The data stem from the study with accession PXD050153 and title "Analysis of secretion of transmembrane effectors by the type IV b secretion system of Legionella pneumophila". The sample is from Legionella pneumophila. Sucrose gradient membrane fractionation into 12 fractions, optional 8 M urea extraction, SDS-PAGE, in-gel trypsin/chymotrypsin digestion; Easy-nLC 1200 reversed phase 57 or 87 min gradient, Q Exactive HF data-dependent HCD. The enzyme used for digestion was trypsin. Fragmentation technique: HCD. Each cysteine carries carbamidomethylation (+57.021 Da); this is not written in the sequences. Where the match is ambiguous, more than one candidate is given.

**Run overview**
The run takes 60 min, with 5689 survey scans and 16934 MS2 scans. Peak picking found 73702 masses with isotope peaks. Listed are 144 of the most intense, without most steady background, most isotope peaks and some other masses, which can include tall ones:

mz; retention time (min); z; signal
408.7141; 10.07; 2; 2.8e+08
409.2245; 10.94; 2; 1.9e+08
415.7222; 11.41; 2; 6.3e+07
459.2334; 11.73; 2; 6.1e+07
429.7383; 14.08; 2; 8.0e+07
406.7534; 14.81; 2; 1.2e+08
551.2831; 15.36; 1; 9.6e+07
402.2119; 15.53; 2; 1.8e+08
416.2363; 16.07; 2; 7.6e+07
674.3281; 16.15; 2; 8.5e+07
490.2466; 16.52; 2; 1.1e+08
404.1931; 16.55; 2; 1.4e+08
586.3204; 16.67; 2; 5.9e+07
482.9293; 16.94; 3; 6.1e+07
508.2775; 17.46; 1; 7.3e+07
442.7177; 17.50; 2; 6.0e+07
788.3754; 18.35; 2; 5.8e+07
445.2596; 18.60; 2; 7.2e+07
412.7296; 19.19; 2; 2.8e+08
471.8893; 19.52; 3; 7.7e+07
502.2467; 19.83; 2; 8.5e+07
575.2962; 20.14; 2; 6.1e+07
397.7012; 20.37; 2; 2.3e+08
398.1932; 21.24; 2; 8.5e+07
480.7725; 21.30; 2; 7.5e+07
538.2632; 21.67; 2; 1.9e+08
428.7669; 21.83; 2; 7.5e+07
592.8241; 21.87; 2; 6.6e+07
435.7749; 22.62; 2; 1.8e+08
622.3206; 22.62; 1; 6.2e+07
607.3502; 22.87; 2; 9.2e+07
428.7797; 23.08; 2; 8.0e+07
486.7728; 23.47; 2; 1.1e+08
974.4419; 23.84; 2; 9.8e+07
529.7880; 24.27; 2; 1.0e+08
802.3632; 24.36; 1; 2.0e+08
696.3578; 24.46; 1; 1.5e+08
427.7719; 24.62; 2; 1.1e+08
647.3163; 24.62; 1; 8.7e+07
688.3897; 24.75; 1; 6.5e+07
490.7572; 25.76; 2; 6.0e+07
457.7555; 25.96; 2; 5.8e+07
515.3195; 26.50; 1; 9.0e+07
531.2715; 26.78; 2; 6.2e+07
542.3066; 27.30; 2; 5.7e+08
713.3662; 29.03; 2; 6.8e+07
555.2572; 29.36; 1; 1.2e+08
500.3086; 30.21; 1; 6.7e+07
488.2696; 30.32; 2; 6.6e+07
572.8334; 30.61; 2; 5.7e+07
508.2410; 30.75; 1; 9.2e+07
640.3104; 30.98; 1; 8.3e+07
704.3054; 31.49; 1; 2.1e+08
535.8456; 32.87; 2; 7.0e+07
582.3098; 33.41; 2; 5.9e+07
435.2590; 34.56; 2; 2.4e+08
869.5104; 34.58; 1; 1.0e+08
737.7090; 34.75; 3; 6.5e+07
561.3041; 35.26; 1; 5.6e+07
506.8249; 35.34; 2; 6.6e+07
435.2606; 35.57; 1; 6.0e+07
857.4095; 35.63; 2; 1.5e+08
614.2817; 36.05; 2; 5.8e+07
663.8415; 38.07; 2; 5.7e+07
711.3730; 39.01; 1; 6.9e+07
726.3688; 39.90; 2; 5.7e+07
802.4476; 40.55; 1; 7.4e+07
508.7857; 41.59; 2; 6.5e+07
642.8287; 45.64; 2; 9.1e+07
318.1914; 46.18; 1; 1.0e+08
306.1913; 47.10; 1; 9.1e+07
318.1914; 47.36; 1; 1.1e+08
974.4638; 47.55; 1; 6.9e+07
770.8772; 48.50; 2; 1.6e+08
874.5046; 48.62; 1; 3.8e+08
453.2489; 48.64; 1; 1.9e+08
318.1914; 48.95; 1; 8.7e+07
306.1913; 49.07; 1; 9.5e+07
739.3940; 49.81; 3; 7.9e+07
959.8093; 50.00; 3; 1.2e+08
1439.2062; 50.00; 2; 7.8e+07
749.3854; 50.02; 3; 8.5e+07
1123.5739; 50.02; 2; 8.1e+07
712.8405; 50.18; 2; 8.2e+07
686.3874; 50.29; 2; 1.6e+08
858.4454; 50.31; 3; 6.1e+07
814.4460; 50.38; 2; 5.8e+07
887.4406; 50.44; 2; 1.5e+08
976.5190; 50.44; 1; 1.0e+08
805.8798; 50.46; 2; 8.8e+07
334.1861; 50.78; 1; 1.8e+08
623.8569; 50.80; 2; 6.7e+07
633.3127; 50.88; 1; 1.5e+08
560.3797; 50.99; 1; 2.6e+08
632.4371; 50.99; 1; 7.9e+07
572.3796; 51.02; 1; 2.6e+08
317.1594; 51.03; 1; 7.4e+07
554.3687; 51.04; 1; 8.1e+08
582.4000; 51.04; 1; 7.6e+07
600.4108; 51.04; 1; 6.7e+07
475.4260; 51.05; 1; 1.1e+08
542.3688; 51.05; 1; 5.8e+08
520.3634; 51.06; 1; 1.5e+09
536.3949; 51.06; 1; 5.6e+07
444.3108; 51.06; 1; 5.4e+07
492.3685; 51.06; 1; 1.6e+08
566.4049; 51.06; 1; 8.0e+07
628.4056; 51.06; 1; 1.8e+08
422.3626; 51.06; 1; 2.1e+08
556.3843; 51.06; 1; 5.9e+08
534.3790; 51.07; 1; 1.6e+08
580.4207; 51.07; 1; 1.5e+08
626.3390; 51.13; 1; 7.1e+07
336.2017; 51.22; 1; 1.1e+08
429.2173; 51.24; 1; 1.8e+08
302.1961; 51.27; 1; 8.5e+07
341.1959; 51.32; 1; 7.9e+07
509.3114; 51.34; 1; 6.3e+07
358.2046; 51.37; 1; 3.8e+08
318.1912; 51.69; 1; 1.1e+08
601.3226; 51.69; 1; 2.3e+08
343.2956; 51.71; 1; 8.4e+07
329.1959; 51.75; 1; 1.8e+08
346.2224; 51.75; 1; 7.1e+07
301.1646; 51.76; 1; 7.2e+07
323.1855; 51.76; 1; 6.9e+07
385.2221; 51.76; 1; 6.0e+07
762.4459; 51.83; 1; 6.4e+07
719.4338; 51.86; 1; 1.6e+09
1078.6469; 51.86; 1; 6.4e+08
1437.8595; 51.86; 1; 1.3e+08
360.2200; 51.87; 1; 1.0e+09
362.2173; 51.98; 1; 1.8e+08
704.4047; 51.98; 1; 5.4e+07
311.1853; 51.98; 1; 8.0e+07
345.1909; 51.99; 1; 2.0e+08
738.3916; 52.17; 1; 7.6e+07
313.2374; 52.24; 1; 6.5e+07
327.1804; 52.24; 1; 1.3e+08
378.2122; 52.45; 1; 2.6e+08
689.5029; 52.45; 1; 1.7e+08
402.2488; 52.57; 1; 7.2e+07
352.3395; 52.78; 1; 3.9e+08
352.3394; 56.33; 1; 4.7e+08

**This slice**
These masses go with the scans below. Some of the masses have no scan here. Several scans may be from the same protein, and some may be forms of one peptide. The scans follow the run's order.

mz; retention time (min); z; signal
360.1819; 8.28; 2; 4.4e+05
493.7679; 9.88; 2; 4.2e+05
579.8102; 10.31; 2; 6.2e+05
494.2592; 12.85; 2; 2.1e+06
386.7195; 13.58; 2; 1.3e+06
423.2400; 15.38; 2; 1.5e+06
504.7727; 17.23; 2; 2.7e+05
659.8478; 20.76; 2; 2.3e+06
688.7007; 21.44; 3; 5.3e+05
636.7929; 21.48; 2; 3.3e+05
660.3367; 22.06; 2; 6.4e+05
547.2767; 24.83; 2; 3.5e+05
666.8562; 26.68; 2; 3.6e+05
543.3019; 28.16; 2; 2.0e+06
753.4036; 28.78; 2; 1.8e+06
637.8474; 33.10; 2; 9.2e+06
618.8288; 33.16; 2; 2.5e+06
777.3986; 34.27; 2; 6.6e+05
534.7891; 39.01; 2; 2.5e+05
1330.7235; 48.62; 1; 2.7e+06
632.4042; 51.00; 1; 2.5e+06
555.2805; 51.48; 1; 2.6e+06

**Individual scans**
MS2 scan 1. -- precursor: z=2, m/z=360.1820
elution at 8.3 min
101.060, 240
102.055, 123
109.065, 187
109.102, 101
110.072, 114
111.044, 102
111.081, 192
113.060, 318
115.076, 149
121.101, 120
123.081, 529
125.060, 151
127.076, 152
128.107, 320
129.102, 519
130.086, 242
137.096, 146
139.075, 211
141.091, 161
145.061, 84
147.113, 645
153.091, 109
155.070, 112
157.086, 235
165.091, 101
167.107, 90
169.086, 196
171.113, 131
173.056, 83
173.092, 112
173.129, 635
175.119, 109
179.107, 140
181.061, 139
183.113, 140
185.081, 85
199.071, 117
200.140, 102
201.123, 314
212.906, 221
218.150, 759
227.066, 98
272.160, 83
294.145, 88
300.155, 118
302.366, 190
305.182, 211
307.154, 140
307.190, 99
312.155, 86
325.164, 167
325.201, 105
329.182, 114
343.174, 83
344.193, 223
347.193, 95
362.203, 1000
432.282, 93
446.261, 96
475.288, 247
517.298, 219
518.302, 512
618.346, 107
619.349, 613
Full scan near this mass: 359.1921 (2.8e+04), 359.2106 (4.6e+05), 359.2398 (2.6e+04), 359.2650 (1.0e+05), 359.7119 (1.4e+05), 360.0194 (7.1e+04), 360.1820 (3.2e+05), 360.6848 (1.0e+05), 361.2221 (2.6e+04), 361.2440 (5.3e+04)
Leading candidate: DGDTIAK 0.95
Protein: Toluene tolerance protein Ttg2C (lpg0843, Q5ZX89)
Annotation:
y2 218.150
y1 147.113
y1-H2O 129.102
y2-NH3 201.123
y1-NH3 130.086
y2-H2O 200.140
y4 432.282
a2 145.061
b2 173.056

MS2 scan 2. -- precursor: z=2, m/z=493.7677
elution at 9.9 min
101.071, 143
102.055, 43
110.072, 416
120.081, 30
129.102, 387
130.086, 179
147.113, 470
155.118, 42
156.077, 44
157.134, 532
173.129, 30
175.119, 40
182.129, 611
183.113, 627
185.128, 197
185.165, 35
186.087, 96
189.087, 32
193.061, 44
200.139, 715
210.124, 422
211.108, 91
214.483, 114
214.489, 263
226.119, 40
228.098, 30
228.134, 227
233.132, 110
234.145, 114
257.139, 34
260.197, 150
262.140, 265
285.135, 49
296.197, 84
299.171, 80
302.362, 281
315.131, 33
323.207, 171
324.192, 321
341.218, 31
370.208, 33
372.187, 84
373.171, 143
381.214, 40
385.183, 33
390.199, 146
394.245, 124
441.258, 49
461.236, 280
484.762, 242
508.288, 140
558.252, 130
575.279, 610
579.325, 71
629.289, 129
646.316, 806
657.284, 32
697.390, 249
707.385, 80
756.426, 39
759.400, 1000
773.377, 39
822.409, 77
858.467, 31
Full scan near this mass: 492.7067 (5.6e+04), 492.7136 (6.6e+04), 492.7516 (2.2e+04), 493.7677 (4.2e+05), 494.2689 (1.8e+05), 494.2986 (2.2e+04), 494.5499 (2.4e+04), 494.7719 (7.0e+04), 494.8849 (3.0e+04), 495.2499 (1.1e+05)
Leading candidate: QVLANAQDK 0.99
Protein: Peptidoglycan DD-metalloendopeptidase family protein (JBJ86_08445, A0AAN5T0S3)
Annotation:
y7 759.400
y6 646.316
a2 200.139
y5 575.279
LA-CO internal 157.134
y1 147.113
b2-H2O 210.124
y1-H2O 129.102
b3-NH3 324.192
y4 461.236
y2 262.140
parent-H2O^2+ 484.762
b2 228.134
LA internal 185.128
y1-NH3 130.086
b3-H2O 323.207
y3 390.199
a1 101.071
y3-NH3 373.171
b5-H2O 508.288
y5-NH3 558.252
y6-NH3 629.289
b4-H2O 394.245
AN internal 186.087
b2-NH3 211.108
y3-H2O 372.187
LAN internal 299.171
b7-H2O 707.385
b8-H2O 822.409
b6-H2O 579.325
AQD internal 315.131
LANA internal 370.208
ANAQ internal 385.183
b3 341.218
y8 858.467

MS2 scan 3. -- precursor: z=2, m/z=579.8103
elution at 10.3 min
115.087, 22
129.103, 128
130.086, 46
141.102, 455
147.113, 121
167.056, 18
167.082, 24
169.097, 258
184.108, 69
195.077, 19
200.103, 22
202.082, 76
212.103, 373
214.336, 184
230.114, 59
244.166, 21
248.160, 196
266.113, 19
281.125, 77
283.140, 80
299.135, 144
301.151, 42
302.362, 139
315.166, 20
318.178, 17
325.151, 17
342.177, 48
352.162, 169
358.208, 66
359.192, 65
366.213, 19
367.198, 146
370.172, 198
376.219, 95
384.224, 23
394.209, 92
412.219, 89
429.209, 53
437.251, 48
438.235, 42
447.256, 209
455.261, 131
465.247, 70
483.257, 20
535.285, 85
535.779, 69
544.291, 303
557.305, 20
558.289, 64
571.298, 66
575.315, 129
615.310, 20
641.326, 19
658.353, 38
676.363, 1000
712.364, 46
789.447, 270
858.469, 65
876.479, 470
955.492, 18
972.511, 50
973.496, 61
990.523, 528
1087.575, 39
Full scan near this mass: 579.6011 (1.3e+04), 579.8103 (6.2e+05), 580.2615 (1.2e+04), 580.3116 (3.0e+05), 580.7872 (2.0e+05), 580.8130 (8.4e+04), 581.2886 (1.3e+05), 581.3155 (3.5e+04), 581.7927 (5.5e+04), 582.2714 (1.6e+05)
Leading candidate: APNSITQAQTK 0.99
Protein: Peptidoglycan DD-metalloendopeptidase family protein (JBJ86_08445, A0AAN5T0S3)
Annotation:
y6 676.363
y9 990.523
y8 876.479
a2 141.102
PN internal 212.103
y10^2+ 544.291
y7 789.447
b2 169.097
y4 447.256
b4 370.172
y2 248.160
b4-H2O 352.162
PNS internal 299.135
a5 455.261
y5 575.315
y1-H2O 129.103
y1 147.113
y3 376.219
PNSI internal 412.219
y10-H2O^2+ 535.285
b3 283.140
PNS-H2O internal 281.125
NS internal 202.082
b5-H2O 465.247
PN-CO internal 184.108
y10-NH3^2+ 535.779
y3-H2O 358.208
parent-NH3^2+ 571.298
y8-H2O 858.469
y3-NH3 359.192
y5-NH3 558.289
y9-NH3 973.496
TQ internal 230.114
TQAQ internal 429.209
y9-H2O 972.511
a4 342.177
y1-NH3 130.086
b7 712.364
TQA internal 301.151
y10 1087.575
y6-H2O 658.353
QA internal 200.103
NSI internal 315.166
b5 483.257
y5-H2O 557.305
b3-NH3 266.113
PNSITQ internal 641.326

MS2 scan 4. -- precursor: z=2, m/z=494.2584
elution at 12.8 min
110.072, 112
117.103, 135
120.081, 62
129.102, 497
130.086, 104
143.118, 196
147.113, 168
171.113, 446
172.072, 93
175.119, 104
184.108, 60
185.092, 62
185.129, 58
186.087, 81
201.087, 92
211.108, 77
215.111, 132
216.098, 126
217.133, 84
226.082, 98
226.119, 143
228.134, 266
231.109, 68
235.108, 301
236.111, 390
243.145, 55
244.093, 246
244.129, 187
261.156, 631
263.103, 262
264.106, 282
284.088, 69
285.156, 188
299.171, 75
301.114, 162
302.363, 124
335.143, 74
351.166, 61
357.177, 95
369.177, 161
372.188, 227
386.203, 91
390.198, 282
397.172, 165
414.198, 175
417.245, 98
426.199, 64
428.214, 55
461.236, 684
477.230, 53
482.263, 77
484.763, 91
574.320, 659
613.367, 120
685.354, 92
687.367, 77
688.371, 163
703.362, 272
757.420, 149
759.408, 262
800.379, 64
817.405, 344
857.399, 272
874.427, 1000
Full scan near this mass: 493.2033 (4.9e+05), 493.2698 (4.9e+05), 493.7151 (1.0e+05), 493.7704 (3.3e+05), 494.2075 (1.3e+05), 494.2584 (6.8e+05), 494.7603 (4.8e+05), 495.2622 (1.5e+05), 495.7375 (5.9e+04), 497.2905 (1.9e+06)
Leading candidate: LGNELAENK 0.99
Protein: Peptidoglycan DD-metalloendopeptidase family protein (JBJ86_08445, A0AAN5T0S3)
Annotation:
y8 874.427
y4 461.236
y5 574.320
y2 261.156
y1-H2O 129.102
b2 171.113
y7 817.405
y3 390.198
y8-NH3 857.399
y6 703.362
NE internal 244.093
y3-H2O 372.188
a2 143.118
b3 285.156
y2-NH3 244.129
b4 414.198
y1 147.113
b4-NH3 397.172
GNE internal 301.114
NE-CO internal 216.098
y1-NH3 130.086
NE-H2O internal 226.082
NEL internal 357.177
GN internal 172.072
y6-H2O 685.354
AE internal 201.087
a4 386.203
y7-NH3 800.379
LA internal 185.129
NELA internal 428.214
y2-H2O 243.145

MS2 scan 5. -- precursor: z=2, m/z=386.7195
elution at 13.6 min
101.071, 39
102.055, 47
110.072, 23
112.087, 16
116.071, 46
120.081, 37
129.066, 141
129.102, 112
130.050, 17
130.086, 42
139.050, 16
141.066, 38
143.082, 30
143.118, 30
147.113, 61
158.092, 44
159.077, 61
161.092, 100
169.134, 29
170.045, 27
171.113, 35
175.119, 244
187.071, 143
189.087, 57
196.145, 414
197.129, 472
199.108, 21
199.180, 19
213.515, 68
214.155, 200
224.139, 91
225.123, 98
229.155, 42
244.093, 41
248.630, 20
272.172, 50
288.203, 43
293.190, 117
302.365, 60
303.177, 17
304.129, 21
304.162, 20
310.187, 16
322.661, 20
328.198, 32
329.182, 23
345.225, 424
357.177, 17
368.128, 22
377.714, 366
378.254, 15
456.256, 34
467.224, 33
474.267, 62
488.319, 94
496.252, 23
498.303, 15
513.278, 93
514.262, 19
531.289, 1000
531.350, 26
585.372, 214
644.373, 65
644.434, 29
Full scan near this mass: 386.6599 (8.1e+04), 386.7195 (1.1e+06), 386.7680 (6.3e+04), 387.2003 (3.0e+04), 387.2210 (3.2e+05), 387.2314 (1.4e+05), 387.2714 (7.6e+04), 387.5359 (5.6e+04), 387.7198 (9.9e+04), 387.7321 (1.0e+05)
Leading candidate: QIGEGIR 0.99
Protein: Peptidoglycan DD-metalloendopeptidase family protein (JBJ86_08445, A0AAN5T0S3)
Annotation:
y5 531.289
y3 345.225
parent-H2O^2+ 377.714
y1 175.119
a2 214.155
GE internal 187.071
b2-NH3 225.123
y5-H2O 513.278
b2-H2O 224.139
y6 644.373
y4 474.267
GE-CO internal 159.077
Imm-E 102.055
y1-NH3 158.092
y2 288.203
GEG internal 244.093
a1 101.071
IG internal 171.113
y4-H2O 456.256
b5-H2O 467.224
y3-NH3 328.198
IG-CO internal 143.118
y5-NH3 514.262
IGEG internal 357.177
Imm-R-NH3 112.087

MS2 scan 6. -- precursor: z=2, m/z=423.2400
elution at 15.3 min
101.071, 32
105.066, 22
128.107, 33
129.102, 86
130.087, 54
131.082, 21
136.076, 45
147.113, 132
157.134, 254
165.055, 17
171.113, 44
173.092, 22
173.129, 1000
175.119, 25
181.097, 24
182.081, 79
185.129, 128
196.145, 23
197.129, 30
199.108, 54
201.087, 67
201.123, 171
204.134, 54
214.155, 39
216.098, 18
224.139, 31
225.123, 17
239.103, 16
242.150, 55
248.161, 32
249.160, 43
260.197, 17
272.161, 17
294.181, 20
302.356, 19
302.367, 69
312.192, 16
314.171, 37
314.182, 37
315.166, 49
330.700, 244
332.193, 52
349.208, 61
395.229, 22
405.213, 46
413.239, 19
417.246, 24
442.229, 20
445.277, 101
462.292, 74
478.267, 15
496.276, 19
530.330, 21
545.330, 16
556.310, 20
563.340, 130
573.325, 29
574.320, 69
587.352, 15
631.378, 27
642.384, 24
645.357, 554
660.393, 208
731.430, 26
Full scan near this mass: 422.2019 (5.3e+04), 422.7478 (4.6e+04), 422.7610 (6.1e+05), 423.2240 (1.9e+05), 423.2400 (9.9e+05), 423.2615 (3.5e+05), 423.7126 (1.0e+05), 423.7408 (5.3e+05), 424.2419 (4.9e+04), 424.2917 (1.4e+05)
Leading candidate: SIAELQGK 0.99
Protein: Peptidoglycan DD-metalloendopeptidase family protein (JBJ86_08445, A0AAN5T0S3)
Annotation:
a2 173.129
y6 645.357
IA-CO internal 157.134
b2 201.123
y1 147.113
IA internal 185.129
y4 445.277
y1-H2O 129.102
y5 574.320
AE internal 201.087
LQ internal 242.150
y1-NH3 130.087
y2 204.134
y3 332.193
y3-NH3 315.166
LQ-CO internal 214.155
IAE internal 314.171
y3-H2O 314.182
Imm-Q 101.071
AE-CO internal 173.092
AELQ internal 442.229
y5-H2O 556.310
b5-H2O 496.276
b3 272.161

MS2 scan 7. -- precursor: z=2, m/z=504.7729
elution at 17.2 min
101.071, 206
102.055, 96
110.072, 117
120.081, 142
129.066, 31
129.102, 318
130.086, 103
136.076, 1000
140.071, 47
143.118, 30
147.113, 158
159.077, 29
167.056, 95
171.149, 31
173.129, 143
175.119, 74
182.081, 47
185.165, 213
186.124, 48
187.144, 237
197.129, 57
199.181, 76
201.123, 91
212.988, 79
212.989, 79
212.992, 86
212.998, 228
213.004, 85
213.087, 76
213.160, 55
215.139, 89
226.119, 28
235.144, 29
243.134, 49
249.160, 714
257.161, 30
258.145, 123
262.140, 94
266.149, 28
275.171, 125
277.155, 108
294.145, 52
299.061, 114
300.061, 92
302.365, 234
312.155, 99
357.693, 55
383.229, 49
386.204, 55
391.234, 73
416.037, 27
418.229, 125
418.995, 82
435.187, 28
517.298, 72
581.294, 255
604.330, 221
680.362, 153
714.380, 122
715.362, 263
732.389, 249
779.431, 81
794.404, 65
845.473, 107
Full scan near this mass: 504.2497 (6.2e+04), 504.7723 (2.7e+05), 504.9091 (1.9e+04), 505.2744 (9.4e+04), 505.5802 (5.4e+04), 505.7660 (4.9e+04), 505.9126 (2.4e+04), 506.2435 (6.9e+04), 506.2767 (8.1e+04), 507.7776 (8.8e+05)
Leading candidate: YLQSLEQK 0.99
Protein: Uncharacterized protein (NCTC12000_00374, A0A378K485)
Annotation:
Imm-Y 136.076
a2 249.160
y1-H2O 129.102
y6-NH3 715.362
y6 732.389
y5 604.330
Imm-Q 101.071
y1 147.113
SL-CO internal 173.129
y2 275.171
y2-NH3 258.145
y6-H2O 714.380
b2 277.155
y7 845.473
y1-NH3 130.086
Imm-E 102.055
SL internal 201.123
LE-CO internal 215.139
y4 517.298
y6-H2O^2+ 357.693
y3-H2O 386.204
LE internal 243.134
y2-H2O 257.161

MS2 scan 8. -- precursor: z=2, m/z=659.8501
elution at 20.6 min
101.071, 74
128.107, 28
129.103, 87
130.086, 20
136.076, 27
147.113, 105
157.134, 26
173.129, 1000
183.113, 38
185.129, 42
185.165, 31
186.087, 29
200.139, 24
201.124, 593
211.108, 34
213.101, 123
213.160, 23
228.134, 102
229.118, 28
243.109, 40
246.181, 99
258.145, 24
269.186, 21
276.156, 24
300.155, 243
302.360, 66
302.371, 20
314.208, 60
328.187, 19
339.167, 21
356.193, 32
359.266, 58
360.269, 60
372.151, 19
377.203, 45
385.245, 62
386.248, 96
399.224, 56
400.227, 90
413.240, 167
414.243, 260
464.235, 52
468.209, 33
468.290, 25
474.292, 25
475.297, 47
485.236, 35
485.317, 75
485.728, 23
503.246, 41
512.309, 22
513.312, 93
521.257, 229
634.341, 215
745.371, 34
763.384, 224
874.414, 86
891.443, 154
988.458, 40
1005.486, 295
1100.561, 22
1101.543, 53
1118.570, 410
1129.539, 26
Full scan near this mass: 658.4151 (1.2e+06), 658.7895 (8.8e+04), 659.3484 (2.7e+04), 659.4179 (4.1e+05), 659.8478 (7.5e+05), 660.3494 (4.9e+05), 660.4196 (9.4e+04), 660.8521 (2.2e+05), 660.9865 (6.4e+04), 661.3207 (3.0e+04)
Leading candidate: TVLNQELGSTEK 0.99
Protein: Peptidoglycan DD-metalloendopeptidase family protein (JBJ86_08445, A0AAN5T0S3)
Annotation:
a2 173.129
b2 201.124
y10 1118.570
y9 1005.486
ELG internal 300.155
y5 521.257
y7 763.384
y6 634.341
y8 891.443
y1 147.113
LN internal 228.134
y1-H2O 129.103
y8-NH3 874.414
Imm-Q 101.071
b3 314.208
y10-NH3 1101.543
y4 464.235
y3 377.203
y9^2+ 503.246
y9-NH3 988.458
NQ internal 243.109
b2-H2O 183.113
LNQE internal 485.236
y7-H2O 745.371
LNQ internal 356.193
VL-CO internal 185.165
LN-CO internal 200.139
y2 276.156
y2-H2O 258.145
VL internal 213.160
y10-H2O 1100.561
y1-NH3 130.086
NQE internal 372.151

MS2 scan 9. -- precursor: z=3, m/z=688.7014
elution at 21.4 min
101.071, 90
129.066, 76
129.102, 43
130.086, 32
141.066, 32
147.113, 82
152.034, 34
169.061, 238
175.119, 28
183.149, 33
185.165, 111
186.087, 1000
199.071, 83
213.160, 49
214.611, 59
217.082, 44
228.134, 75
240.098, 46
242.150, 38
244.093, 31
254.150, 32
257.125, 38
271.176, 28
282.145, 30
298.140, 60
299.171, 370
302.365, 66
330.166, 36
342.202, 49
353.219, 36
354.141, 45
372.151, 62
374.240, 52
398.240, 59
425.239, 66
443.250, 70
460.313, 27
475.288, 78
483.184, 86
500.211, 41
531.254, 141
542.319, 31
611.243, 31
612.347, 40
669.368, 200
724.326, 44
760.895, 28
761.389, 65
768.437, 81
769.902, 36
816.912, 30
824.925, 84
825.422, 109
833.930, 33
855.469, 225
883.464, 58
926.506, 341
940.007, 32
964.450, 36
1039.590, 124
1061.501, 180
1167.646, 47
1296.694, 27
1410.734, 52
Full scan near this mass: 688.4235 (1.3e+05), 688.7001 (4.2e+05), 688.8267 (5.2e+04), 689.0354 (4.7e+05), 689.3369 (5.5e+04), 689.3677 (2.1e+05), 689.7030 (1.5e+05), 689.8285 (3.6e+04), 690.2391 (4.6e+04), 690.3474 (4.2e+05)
Leading candidate: GQIVQQNEQIASVGHTGGIK 0.99
Protein: Peptidoglycan DD-metalloendopeptidase family protein (JBJ86_08445, A0AAN5T0S3)
Annotation:
b2 186.087
b3 299.171
y10 926.506
b2-NH3 169.061
y9 855.469
y7 669.368
y11 1039.590
IV-CO internal 185.165
y16-NH3^2+ 825.422
Imm-Q 101.071
y16-H2O^2+ 824.925
y1 147.113
y8 768.437
y5 475.288
VQ internal 228.134
y15-NH3^2+ 761.389
QNE internal 372.151
b4 398.240
y17^2+ 883.464
y14 1410.734
y4 374.240
IV internal 213.160
y12 1167.646
QNE-H2O internal 354.141
y1-H2O 129.102
QQNE internal 500.211
y6 612.347
QI internal 242.150
QQ internal 257.125
y15^2+ 769.902
y16^2+ 833.930
y18^2+ 940.007
y1-NH3 130.086
NE internal 244.093
b3-NH3 282.145
y15-H2O^2+ 760.895
a3 271.176
y13 1296.694

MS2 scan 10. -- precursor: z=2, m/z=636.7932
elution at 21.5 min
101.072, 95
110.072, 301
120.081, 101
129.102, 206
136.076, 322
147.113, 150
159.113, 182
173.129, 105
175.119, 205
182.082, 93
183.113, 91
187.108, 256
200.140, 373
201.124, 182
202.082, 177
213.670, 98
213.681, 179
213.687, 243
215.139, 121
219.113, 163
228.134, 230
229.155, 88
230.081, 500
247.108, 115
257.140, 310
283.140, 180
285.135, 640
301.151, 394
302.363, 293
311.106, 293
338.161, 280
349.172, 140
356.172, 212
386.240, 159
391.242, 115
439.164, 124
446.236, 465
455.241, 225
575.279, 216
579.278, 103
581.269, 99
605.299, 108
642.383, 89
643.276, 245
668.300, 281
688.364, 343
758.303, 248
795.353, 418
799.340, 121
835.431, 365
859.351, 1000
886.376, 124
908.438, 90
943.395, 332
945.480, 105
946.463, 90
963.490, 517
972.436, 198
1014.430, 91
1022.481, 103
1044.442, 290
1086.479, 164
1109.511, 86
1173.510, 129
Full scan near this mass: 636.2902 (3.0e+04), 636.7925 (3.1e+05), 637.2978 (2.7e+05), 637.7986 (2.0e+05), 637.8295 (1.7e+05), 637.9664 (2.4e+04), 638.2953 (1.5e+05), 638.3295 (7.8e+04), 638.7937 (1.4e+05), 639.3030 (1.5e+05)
Leading candidate: VSNITDFM[Oxidation]SDK 0.99
Protein: Toluene tolerance protein Ttg2C (lpg0843, Q5ZX89)
Annotation:
y7 859.351
y7-CH4SO 795.353
b3 301.151
b2 187.108
y6 758.303
y5 643.276
y1-H2O 129.102
y8 972.436
a2 159.113
b3-H2O 283.140
y9 1086.479
y1 147.113
y3 349.172
y10 1173.510
y5-CH4SO 579.278
y9-CH4SO 1022.481
Imm-F 120.081
y8-CH4SO 908.438
y10-CH4SO 1109.511

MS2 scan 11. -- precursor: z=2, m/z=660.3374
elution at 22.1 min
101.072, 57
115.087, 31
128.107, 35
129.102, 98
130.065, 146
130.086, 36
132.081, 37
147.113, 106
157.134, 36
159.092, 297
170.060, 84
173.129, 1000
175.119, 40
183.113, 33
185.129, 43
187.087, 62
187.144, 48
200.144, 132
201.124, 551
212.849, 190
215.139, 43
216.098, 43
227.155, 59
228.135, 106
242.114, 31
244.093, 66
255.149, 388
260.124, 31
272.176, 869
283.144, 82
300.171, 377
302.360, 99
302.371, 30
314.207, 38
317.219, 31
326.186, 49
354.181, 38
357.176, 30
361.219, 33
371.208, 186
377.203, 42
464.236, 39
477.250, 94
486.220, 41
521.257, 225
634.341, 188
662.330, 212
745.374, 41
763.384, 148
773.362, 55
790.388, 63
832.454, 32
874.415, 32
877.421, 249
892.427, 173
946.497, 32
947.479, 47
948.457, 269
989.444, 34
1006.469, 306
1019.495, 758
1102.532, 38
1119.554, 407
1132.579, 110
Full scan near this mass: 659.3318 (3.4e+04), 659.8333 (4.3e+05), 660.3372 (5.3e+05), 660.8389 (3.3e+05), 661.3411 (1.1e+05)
Relative to scan 8, the neutral mass is about 0.97 Da heavier. Recurring here: that scan's b2, b3, y1, y3, y4, y5, y6 and y7. Moved by the same mass: scan 8's y8 to 892.427, y9 to 1006.469, y10 to 1119.554.
Leading candidate: TVLNQ[Deamidated]ELGSTEK 0.99
Protein: Peptidoglycan DD-metalloendopeptidase family protein (JBJ86_08445, A0AAN5T0S3)
Annotation:
a2 173.129
b2 201.124
y10 1119.554
y9 1006.469
y5 521.257
y6 634.341
y8 892.427
y7 763.384
y1 147.113
y1-H2O 129.102
y3 377.203
y7-H2O 745.374
LNQ[Deamidated]E internal 486.220
y4 464.236
y10-NH3 1102.532
b3 314.207
y1-NH3 130.086
y9-NH3 989.444
b2-H2O 183.113
y8-H2O 874.415
LNQ[Deamidated] internal 357.176

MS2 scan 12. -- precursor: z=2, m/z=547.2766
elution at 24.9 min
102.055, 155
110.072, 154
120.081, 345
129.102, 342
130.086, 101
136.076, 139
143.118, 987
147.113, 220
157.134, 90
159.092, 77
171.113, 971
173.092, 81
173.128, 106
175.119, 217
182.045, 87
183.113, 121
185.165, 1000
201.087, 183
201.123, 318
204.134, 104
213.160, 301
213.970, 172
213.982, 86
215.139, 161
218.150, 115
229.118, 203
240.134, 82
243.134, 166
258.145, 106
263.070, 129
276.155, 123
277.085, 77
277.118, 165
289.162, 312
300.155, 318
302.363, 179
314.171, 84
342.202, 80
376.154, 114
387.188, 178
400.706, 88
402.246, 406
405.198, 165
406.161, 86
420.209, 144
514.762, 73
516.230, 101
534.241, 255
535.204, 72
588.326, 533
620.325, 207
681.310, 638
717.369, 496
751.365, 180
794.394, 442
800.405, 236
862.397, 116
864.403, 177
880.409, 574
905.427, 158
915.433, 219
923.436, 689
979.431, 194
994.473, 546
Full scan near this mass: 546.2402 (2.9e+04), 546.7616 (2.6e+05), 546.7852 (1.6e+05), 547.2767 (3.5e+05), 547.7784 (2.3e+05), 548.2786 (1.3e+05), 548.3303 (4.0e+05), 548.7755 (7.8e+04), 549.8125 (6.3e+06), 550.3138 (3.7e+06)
Leading candidate: VAELFEEEK 0.99
Protein: Uncharacterized protein (NCTC12000_00374, A0A378K485)
Annotation:
a2 143.118
b2 171.113
y7 923.436
y5 681.310
y8 994.473
y6 794.394
Imm-F 120.081
y1-H2O 129.102
b3 300.155
y4 534.241
y1 147.113
AE internal 201.087
y3-H2O 387.188
EL internal 243.134
FE internal 277.118
y3 405.198
EL-CO internal 215.139
y7-H2O 905.427
Imm-E 102.055
y2 276.155
y2-H2O 258.145
y1-NH3 130.086
y4-H2O 516.230
FEE internal 406.161
AEL internal 314.171
AE-CO internal 173.092
FEEE internal 535.204

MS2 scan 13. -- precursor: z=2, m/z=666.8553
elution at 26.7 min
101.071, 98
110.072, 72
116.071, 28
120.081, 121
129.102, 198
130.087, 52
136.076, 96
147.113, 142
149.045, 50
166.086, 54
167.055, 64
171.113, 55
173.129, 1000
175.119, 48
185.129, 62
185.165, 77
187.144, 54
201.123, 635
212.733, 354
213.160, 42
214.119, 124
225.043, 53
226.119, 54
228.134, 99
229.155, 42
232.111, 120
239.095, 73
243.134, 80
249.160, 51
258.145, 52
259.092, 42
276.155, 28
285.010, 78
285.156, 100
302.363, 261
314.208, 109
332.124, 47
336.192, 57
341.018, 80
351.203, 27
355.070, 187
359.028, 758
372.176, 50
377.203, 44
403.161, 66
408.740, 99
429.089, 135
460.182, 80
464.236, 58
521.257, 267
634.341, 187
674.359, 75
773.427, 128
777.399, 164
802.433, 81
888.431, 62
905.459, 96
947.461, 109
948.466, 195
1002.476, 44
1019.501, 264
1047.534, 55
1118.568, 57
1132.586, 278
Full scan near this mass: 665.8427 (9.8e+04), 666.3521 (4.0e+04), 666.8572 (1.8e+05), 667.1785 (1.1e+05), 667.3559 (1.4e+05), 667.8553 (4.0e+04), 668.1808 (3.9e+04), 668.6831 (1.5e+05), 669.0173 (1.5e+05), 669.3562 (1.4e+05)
Against scan 8, this peptide measures about 14.01 Da heavier. Recurring here: that scan's b2, b3, y1, y2, y3, y4, y5 and y6. Moved by the same mass: scan 8's y7 to 777.399, y8 to 905.459, y9 to 1019.501, y10 to 1132.586.
Leading candidate: TVLNQE[Methyl]LGSTEK 0.90
Protein: Peptidoglycan DD-metalloendopeptidase family protein (JBJ86_08445, A0AAN5T0S3)
Annotation:
a2 173.129
b2 201.123
y10 1132.586
y5 521.257
y9 1019.501
y1-H2O 129.102
y6 634.341
y7 777.399
y1 147.113
b3 314.208
LN internal 228.134
Imm-Q 101.071
y8 905.459
VL-CO internal 185.165
y8-NH3 888.431
y4 464.236
LG internal 171.113
y2-H2O 258.145
y1-NH3 130.087
y9-NH3 1002.476
y3 377.203
VL internal 213.160
y2 276.155

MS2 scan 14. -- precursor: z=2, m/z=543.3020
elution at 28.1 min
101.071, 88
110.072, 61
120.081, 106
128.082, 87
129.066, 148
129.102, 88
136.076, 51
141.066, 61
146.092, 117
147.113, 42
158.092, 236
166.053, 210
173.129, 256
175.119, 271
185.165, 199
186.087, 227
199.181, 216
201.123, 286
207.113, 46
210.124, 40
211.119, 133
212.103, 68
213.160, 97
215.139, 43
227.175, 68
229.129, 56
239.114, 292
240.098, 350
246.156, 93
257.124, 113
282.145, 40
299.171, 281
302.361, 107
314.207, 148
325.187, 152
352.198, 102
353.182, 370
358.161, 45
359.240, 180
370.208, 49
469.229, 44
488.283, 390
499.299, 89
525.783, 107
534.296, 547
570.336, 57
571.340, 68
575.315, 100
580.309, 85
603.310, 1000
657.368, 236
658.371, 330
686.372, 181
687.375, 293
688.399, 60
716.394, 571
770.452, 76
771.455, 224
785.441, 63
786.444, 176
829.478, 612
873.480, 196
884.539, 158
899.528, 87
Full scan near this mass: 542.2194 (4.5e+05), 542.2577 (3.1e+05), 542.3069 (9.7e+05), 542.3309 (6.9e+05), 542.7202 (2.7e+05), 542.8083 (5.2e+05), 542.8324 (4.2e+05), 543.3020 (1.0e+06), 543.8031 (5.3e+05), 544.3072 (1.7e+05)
Leading candidate: QQLIDEIAR 0.99
Protein: Peptidoglycan DD-metalloendopeptidase family protein (JBJ86_08445, A0AAN5T0S3)
Annotation:
y5 603.310
y7 829.478
y6 716.394
parent-H2O^2+ 534.296
y4 488.283
b3-NH3 353.182
b2-NH3 240.098
b2-H2O 239.114
y1 175.119
y1-NH3 158.092
LI-CO internal 199.181
y3 359.240
b2 257.124
b3-H2O 352.198
y2 246.156
a1 101.071
b5-H2O 580.309
LI internal 227.175
a2 229.129
b3 370.208
IDE internal 358.161

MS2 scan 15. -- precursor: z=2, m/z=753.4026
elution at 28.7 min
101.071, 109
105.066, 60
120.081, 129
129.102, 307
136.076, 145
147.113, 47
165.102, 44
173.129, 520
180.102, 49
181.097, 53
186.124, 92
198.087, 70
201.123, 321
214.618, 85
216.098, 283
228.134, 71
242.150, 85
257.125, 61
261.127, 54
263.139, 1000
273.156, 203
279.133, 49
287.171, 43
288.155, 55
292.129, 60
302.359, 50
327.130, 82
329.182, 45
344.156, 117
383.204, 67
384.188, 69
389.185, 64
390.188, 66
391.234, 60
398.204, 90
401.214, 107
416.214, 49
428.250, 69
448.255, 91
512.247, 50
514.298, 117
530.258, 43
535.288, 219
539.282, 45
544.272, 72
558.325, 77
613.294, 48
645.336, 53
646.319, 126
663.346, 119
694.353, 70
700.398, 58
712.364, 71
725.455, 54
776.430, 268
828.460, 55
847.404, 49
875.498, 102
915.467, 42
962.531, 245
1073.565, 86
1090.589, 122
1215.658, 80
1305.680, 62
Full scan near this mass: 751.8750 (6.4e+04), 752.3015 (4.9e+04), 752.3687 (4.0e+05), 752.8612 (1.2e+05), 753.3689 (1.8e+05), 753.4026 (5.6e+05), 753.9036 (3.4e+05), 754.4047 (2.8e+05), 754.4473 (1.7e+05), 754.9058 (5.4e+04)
Leading candidate: SLSQQSVIQSGKPF 0.99
Protein: Peptidoglycan DD-metalloendopeptidase family protein (JBJ86_08445, A0AAN5T0S3)
Annotation:
y2 263.139
a2 173.129
b2 201.123
SQ internal 216.098
y7 776.430
y9 962.531
y5 535.288
SGK internal 273.156
Imm-F 120.081
y6-NH3 646.319
y10 1090.589
y6 663.346
SQQ internal 344.156
Imm-Q 101.071
QSGK internal 401.214
y8 875.498
GK internal 186.124
y4 448.255
b4-H2O 398.204
y10-NH3 1073.565
IQ internal 242.150
b5 544.272
b7-H2O 712.364
SQ-H2O internal 198.087
QSVI internal 428.250
y12 1305.680
QQ internal 257.125
y3 391.234
b3 288.155
y6-H2O 645.336
b4 416.214
b6-H2O 613.294
LSQ internal 329.182

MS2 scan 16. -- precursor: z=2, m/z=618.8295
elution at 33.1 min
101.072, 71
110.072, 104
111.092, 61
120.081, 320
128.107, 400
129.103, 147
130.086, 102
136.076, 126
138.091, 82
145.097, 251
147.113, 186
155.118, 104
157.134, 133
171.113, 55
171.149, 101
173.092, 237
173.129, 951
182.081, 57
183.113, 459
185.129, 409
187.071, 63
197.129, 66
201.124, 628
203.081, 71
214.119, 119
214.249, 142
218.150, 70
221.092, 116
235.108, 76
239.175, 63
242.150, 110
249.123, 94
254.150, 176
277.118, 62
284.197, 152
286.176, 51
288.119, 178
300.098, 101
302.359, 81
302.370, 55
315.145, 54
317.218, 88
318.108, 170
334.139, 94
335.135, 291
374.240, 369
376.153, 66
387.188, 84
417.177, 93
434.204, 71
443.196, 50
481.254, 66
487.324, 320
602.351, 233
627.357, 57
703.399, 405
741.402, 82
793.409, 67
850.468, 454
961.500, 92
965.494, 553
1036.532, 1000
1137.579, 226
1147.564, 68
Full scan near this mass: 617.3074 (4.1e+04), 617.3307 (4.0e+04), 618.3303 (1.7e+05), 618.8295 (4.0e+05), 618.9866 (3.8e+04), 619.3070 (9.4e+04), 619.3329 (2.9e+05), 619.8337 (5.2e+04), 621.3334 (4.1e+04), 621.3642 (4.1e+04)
Leading candidate: VTADFTDIGGLK 0.99
Protein: Toluene tolerance protein Ttg2C (lpg0843, Q5ZX89)
Annotation:
y10 1036.532
a2 173.129
b2 201.124
y9 965.494
b2-H2O 183.113
y8 850.468
y7 703.399
y4 374.240
Imm-F 120.081
y5 487.324
TA-CO internal 145.097
TA internal 173.092
y6 602.351
y11 1137.579
y1 147.113
TAD internal 288.119
b3-H2O 254.150
y1-H2O 129.103
y1-NH3 130.086
ADF internal 334.139
FT internal 249.123
y3 317.218
b4 387.188
AD internal 187.071
IG internal 171.113

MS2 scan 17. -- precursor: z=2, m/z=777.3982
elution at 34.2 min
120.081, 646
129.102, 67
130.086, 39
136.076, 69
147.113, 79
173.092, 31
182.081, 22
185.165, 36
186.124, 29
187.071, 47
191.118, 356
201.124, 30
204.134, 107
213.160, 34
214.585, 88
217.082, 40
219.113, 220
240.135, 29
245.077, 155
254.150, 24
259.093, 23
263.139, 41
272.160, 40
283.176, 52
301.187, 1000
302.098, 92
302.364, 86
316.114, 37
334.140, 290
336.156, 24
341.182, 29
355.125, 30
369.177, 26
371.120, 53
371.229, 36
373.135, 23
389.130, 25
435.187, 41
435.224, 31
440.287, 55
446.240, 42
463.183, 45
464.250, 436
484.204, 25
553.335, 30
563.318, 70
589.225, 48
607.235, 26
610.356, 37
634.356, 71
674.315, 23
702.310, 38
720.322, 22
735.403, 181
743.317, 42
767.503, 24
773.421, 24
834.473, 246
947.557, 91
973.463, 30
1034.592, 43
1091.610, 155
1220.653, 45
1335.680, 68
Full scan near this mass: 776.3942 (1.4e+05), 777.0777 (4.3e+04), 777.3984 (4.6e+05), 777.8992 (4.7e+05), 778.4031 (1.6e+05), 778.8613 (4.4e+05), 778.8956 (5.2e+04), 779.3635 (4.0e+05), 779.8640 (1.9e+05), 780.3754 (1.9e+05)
Leading candidate: FADEGSIVTAVYPGK 0.99
Protein: Peptidoglycan DD-metalloendopeptidase family protein (JBJ86_08445, A0AAN5T0S3)
Annotation:
y3 301.187
Imm-F 120.081
y4 464.250
a2 191.118
b3 334.140
y8 834.473
b2 219.113
y7 735.403
y11 1091.610
DE internal 245.077
y2 204.134
DEG internal 302.098
y9 947.557
y1 147.113
y6 634.356
y5 563.318
Imm-Y 136.076
y13 1335.680
y1-H2O 129.102
y3-H2O 283.176
b6-H2O 589.225
AD internal 187.071
y12 1220.653
b4 463.183
y10 1034.592
y4-H2O 446.240
VY internal 263.139
a4 435.187
VTA internal 272.160
DE-CO internal 217.082
y1-NH3 130.086
b7-H2O 702.310
ADE internal 316.114
VTAV internal 371.229
IV-CO internal 185.165
IV internal 213.160
TA internal 173.092
TAVY internal 435.224
b10-H2O 973.463
SI internal 201.124
y2-H2O 186.124
b6 607.235
DEGS internal 389.130
VTA-H2O internal 254.150
ADEG internal 373.135
b7 720.322

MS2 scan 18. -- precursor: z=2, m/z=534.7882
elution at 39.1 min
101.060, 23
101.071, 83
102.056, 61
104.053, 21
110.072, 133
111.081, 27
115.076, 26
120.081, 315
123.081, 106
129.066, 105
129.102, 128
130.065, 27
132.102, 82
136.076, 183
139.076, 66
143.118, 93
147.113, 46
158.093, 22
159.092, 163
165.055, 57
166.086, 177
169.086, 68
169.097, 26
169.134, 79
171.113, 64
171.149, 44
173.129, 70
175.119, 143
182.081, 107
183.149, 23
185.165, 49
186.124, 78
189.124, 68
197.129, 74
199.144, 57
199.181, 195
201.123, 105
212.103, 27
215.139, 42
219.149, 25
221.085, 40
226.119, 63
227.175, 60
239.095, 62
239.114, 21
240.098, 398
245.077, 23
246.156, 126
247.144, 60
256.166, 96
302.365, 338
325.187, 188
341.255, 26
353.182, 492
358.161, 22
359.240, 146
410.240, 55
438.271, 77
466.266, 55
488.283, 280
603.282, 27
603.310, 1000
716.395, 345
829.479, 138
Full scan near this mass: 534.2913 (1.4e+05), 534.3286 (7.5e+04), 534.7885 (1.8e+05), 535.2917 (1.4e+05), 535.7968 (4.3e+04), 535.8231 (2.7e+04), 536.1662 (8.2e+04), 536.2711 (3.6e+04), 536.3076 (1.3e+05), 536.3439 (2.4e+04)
Against scan 14, this peptide measures about 17.03 Da lighter. Recurring here: scan 14's y1, y2, y3, y4, y5, y6 and y7. Shifted by that mass: scan 14's b2 to 240.098, b3 to 353.182.
Leading candidate: [Gln->pyro-Glu]-QQLIDEIAR 0.99
Protein: Peptidoglycan DD-metalloendopeptidase family protein (JBJ86_08445, A0AAN5T0S3)
Annotation:
y5 603.310
b3 353.182
b2 240.098
y6 716.395
y4 488.283
LI-CO internal 199.181
a3 325.187
y3 359.240
y1 175.119
y7 829.479
y2 246.156
Imm-Q 101.071
a4 438.271
Imm-E 102.056
LI internal 227.175
b4 466.266
a2 212.103
DE internal 245.077
IDE internal 358.161
y1-NH3 158.093

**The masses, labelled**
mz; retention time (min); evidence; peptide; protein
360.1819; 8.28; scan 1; DGDTIAK; Toluene tolerance protein Ttg2C (Q5ZX89)
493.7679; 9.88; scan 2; QVLANAQDK; Peptidoglycan DD-metalloendopeptidase family protein (A0AAN5T0S3)
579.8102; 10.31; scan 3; APNSITQAQTK; Peptidoglycan DD-metalloendopeptidase family protein (A0AAN5T0S3)
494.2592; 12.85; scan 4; LGNELAENK; Peptidoglycan DD-metalloendopeptidase family protein (A0AAN5T0S3)
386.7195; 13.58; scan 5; QIGEGIR; Peptidoglycan DD-metalloendopeptidase family protein (A0AAN5T0S3)
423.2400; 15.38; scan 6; SIAELQGK; Peptidoglycan DD-metalloendopeptidase family protein (A0AAN5T0S3)
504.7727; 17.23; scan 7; YLQSLEQK; Uncharacterized protein (A0A378K485)
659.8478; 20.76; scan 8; TVLNQELGSTEK; Peptidoglycan DD-metalloendopeptidase family protein (A0AAN5T0S3)
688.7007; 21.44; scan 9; GQIVQQNEQIASVGHTGGIK; Peptidoglycan DD-metalloendopeptidase family protein (A0AAN5T0S3)
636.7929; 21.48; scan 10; VSNITDFM[Oxidation]SDK; Toluene tolerance protein Ttg2C (Q5ZX89)
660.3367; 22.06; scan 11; TVLNQ[Deamidated]ELGSTEK; Peptidoglycan DD-metalloendopeptidase family protein (A0AAN5T0S3)
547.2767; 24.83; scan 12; VAELFEEEK; Uncharacterized protein (A0A378K485)
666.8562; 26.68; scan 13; TVLNQE[Methyl]LGSTEK; Peptidoglycan DD-metalloendopeptidase family protein (A0AAN5T0S3)
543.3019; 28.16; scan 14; QQLIDEIAR; Peptidoglycan DD-metalloendopeptidase family protein (A0AAN5T0S3)
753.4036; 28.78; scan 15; SLSQQSVIQSGKPF; Peptidoglycan DD-metalloendopeptidase family protein (A0AAN5T0S3)
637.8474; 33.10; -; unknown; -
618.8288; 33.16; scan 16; VTADFTDIGGLK; Toluene tolerance protein Ttg2C (Q5ZX89)
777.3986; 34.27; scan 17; FADEGSIVTAVYPGK; Peptidoglycan DD-metalloendopeptidase family protein (A0AAN5T0S3)
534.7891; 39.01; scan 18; [Gln->pyro-Glu]-QQLIDEIAR; Peptidoglycan DD-metalloendopeptidase family protein (A0AAN5T0S3)
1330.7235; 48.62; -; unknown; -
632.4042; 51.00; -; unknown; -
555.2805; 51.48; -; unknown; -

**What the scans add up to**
- Scans 1, 10 and 16: 3 peptides of Toluene tolerance protein Ttg2C (lpg0843, Q5ZX89). These scans cover residues 29-39, 43-54 and 132-138 of its 158 residues.
- Scans 2, 3, 4, 5, 6, 8, 9, 11, 13, 14, 15, 17 and 18: 10 peptides of Peptidoglycan DD-metalloendopeptidase family protein (JBJ86_08445, A0AAN5T0S3). These scans cover residues 43-53, 66-74, 76-94, 109-116, 174-182, 194-202, 256-269, 297-311 and 348-367 of its 389 residues.
- Scans 7 and 12: 2 peptides of Uncharacterized protein (NCTC12000_00374, A0A378K485). These scans cover residues 409-416 and 592-600 of its 659 residues.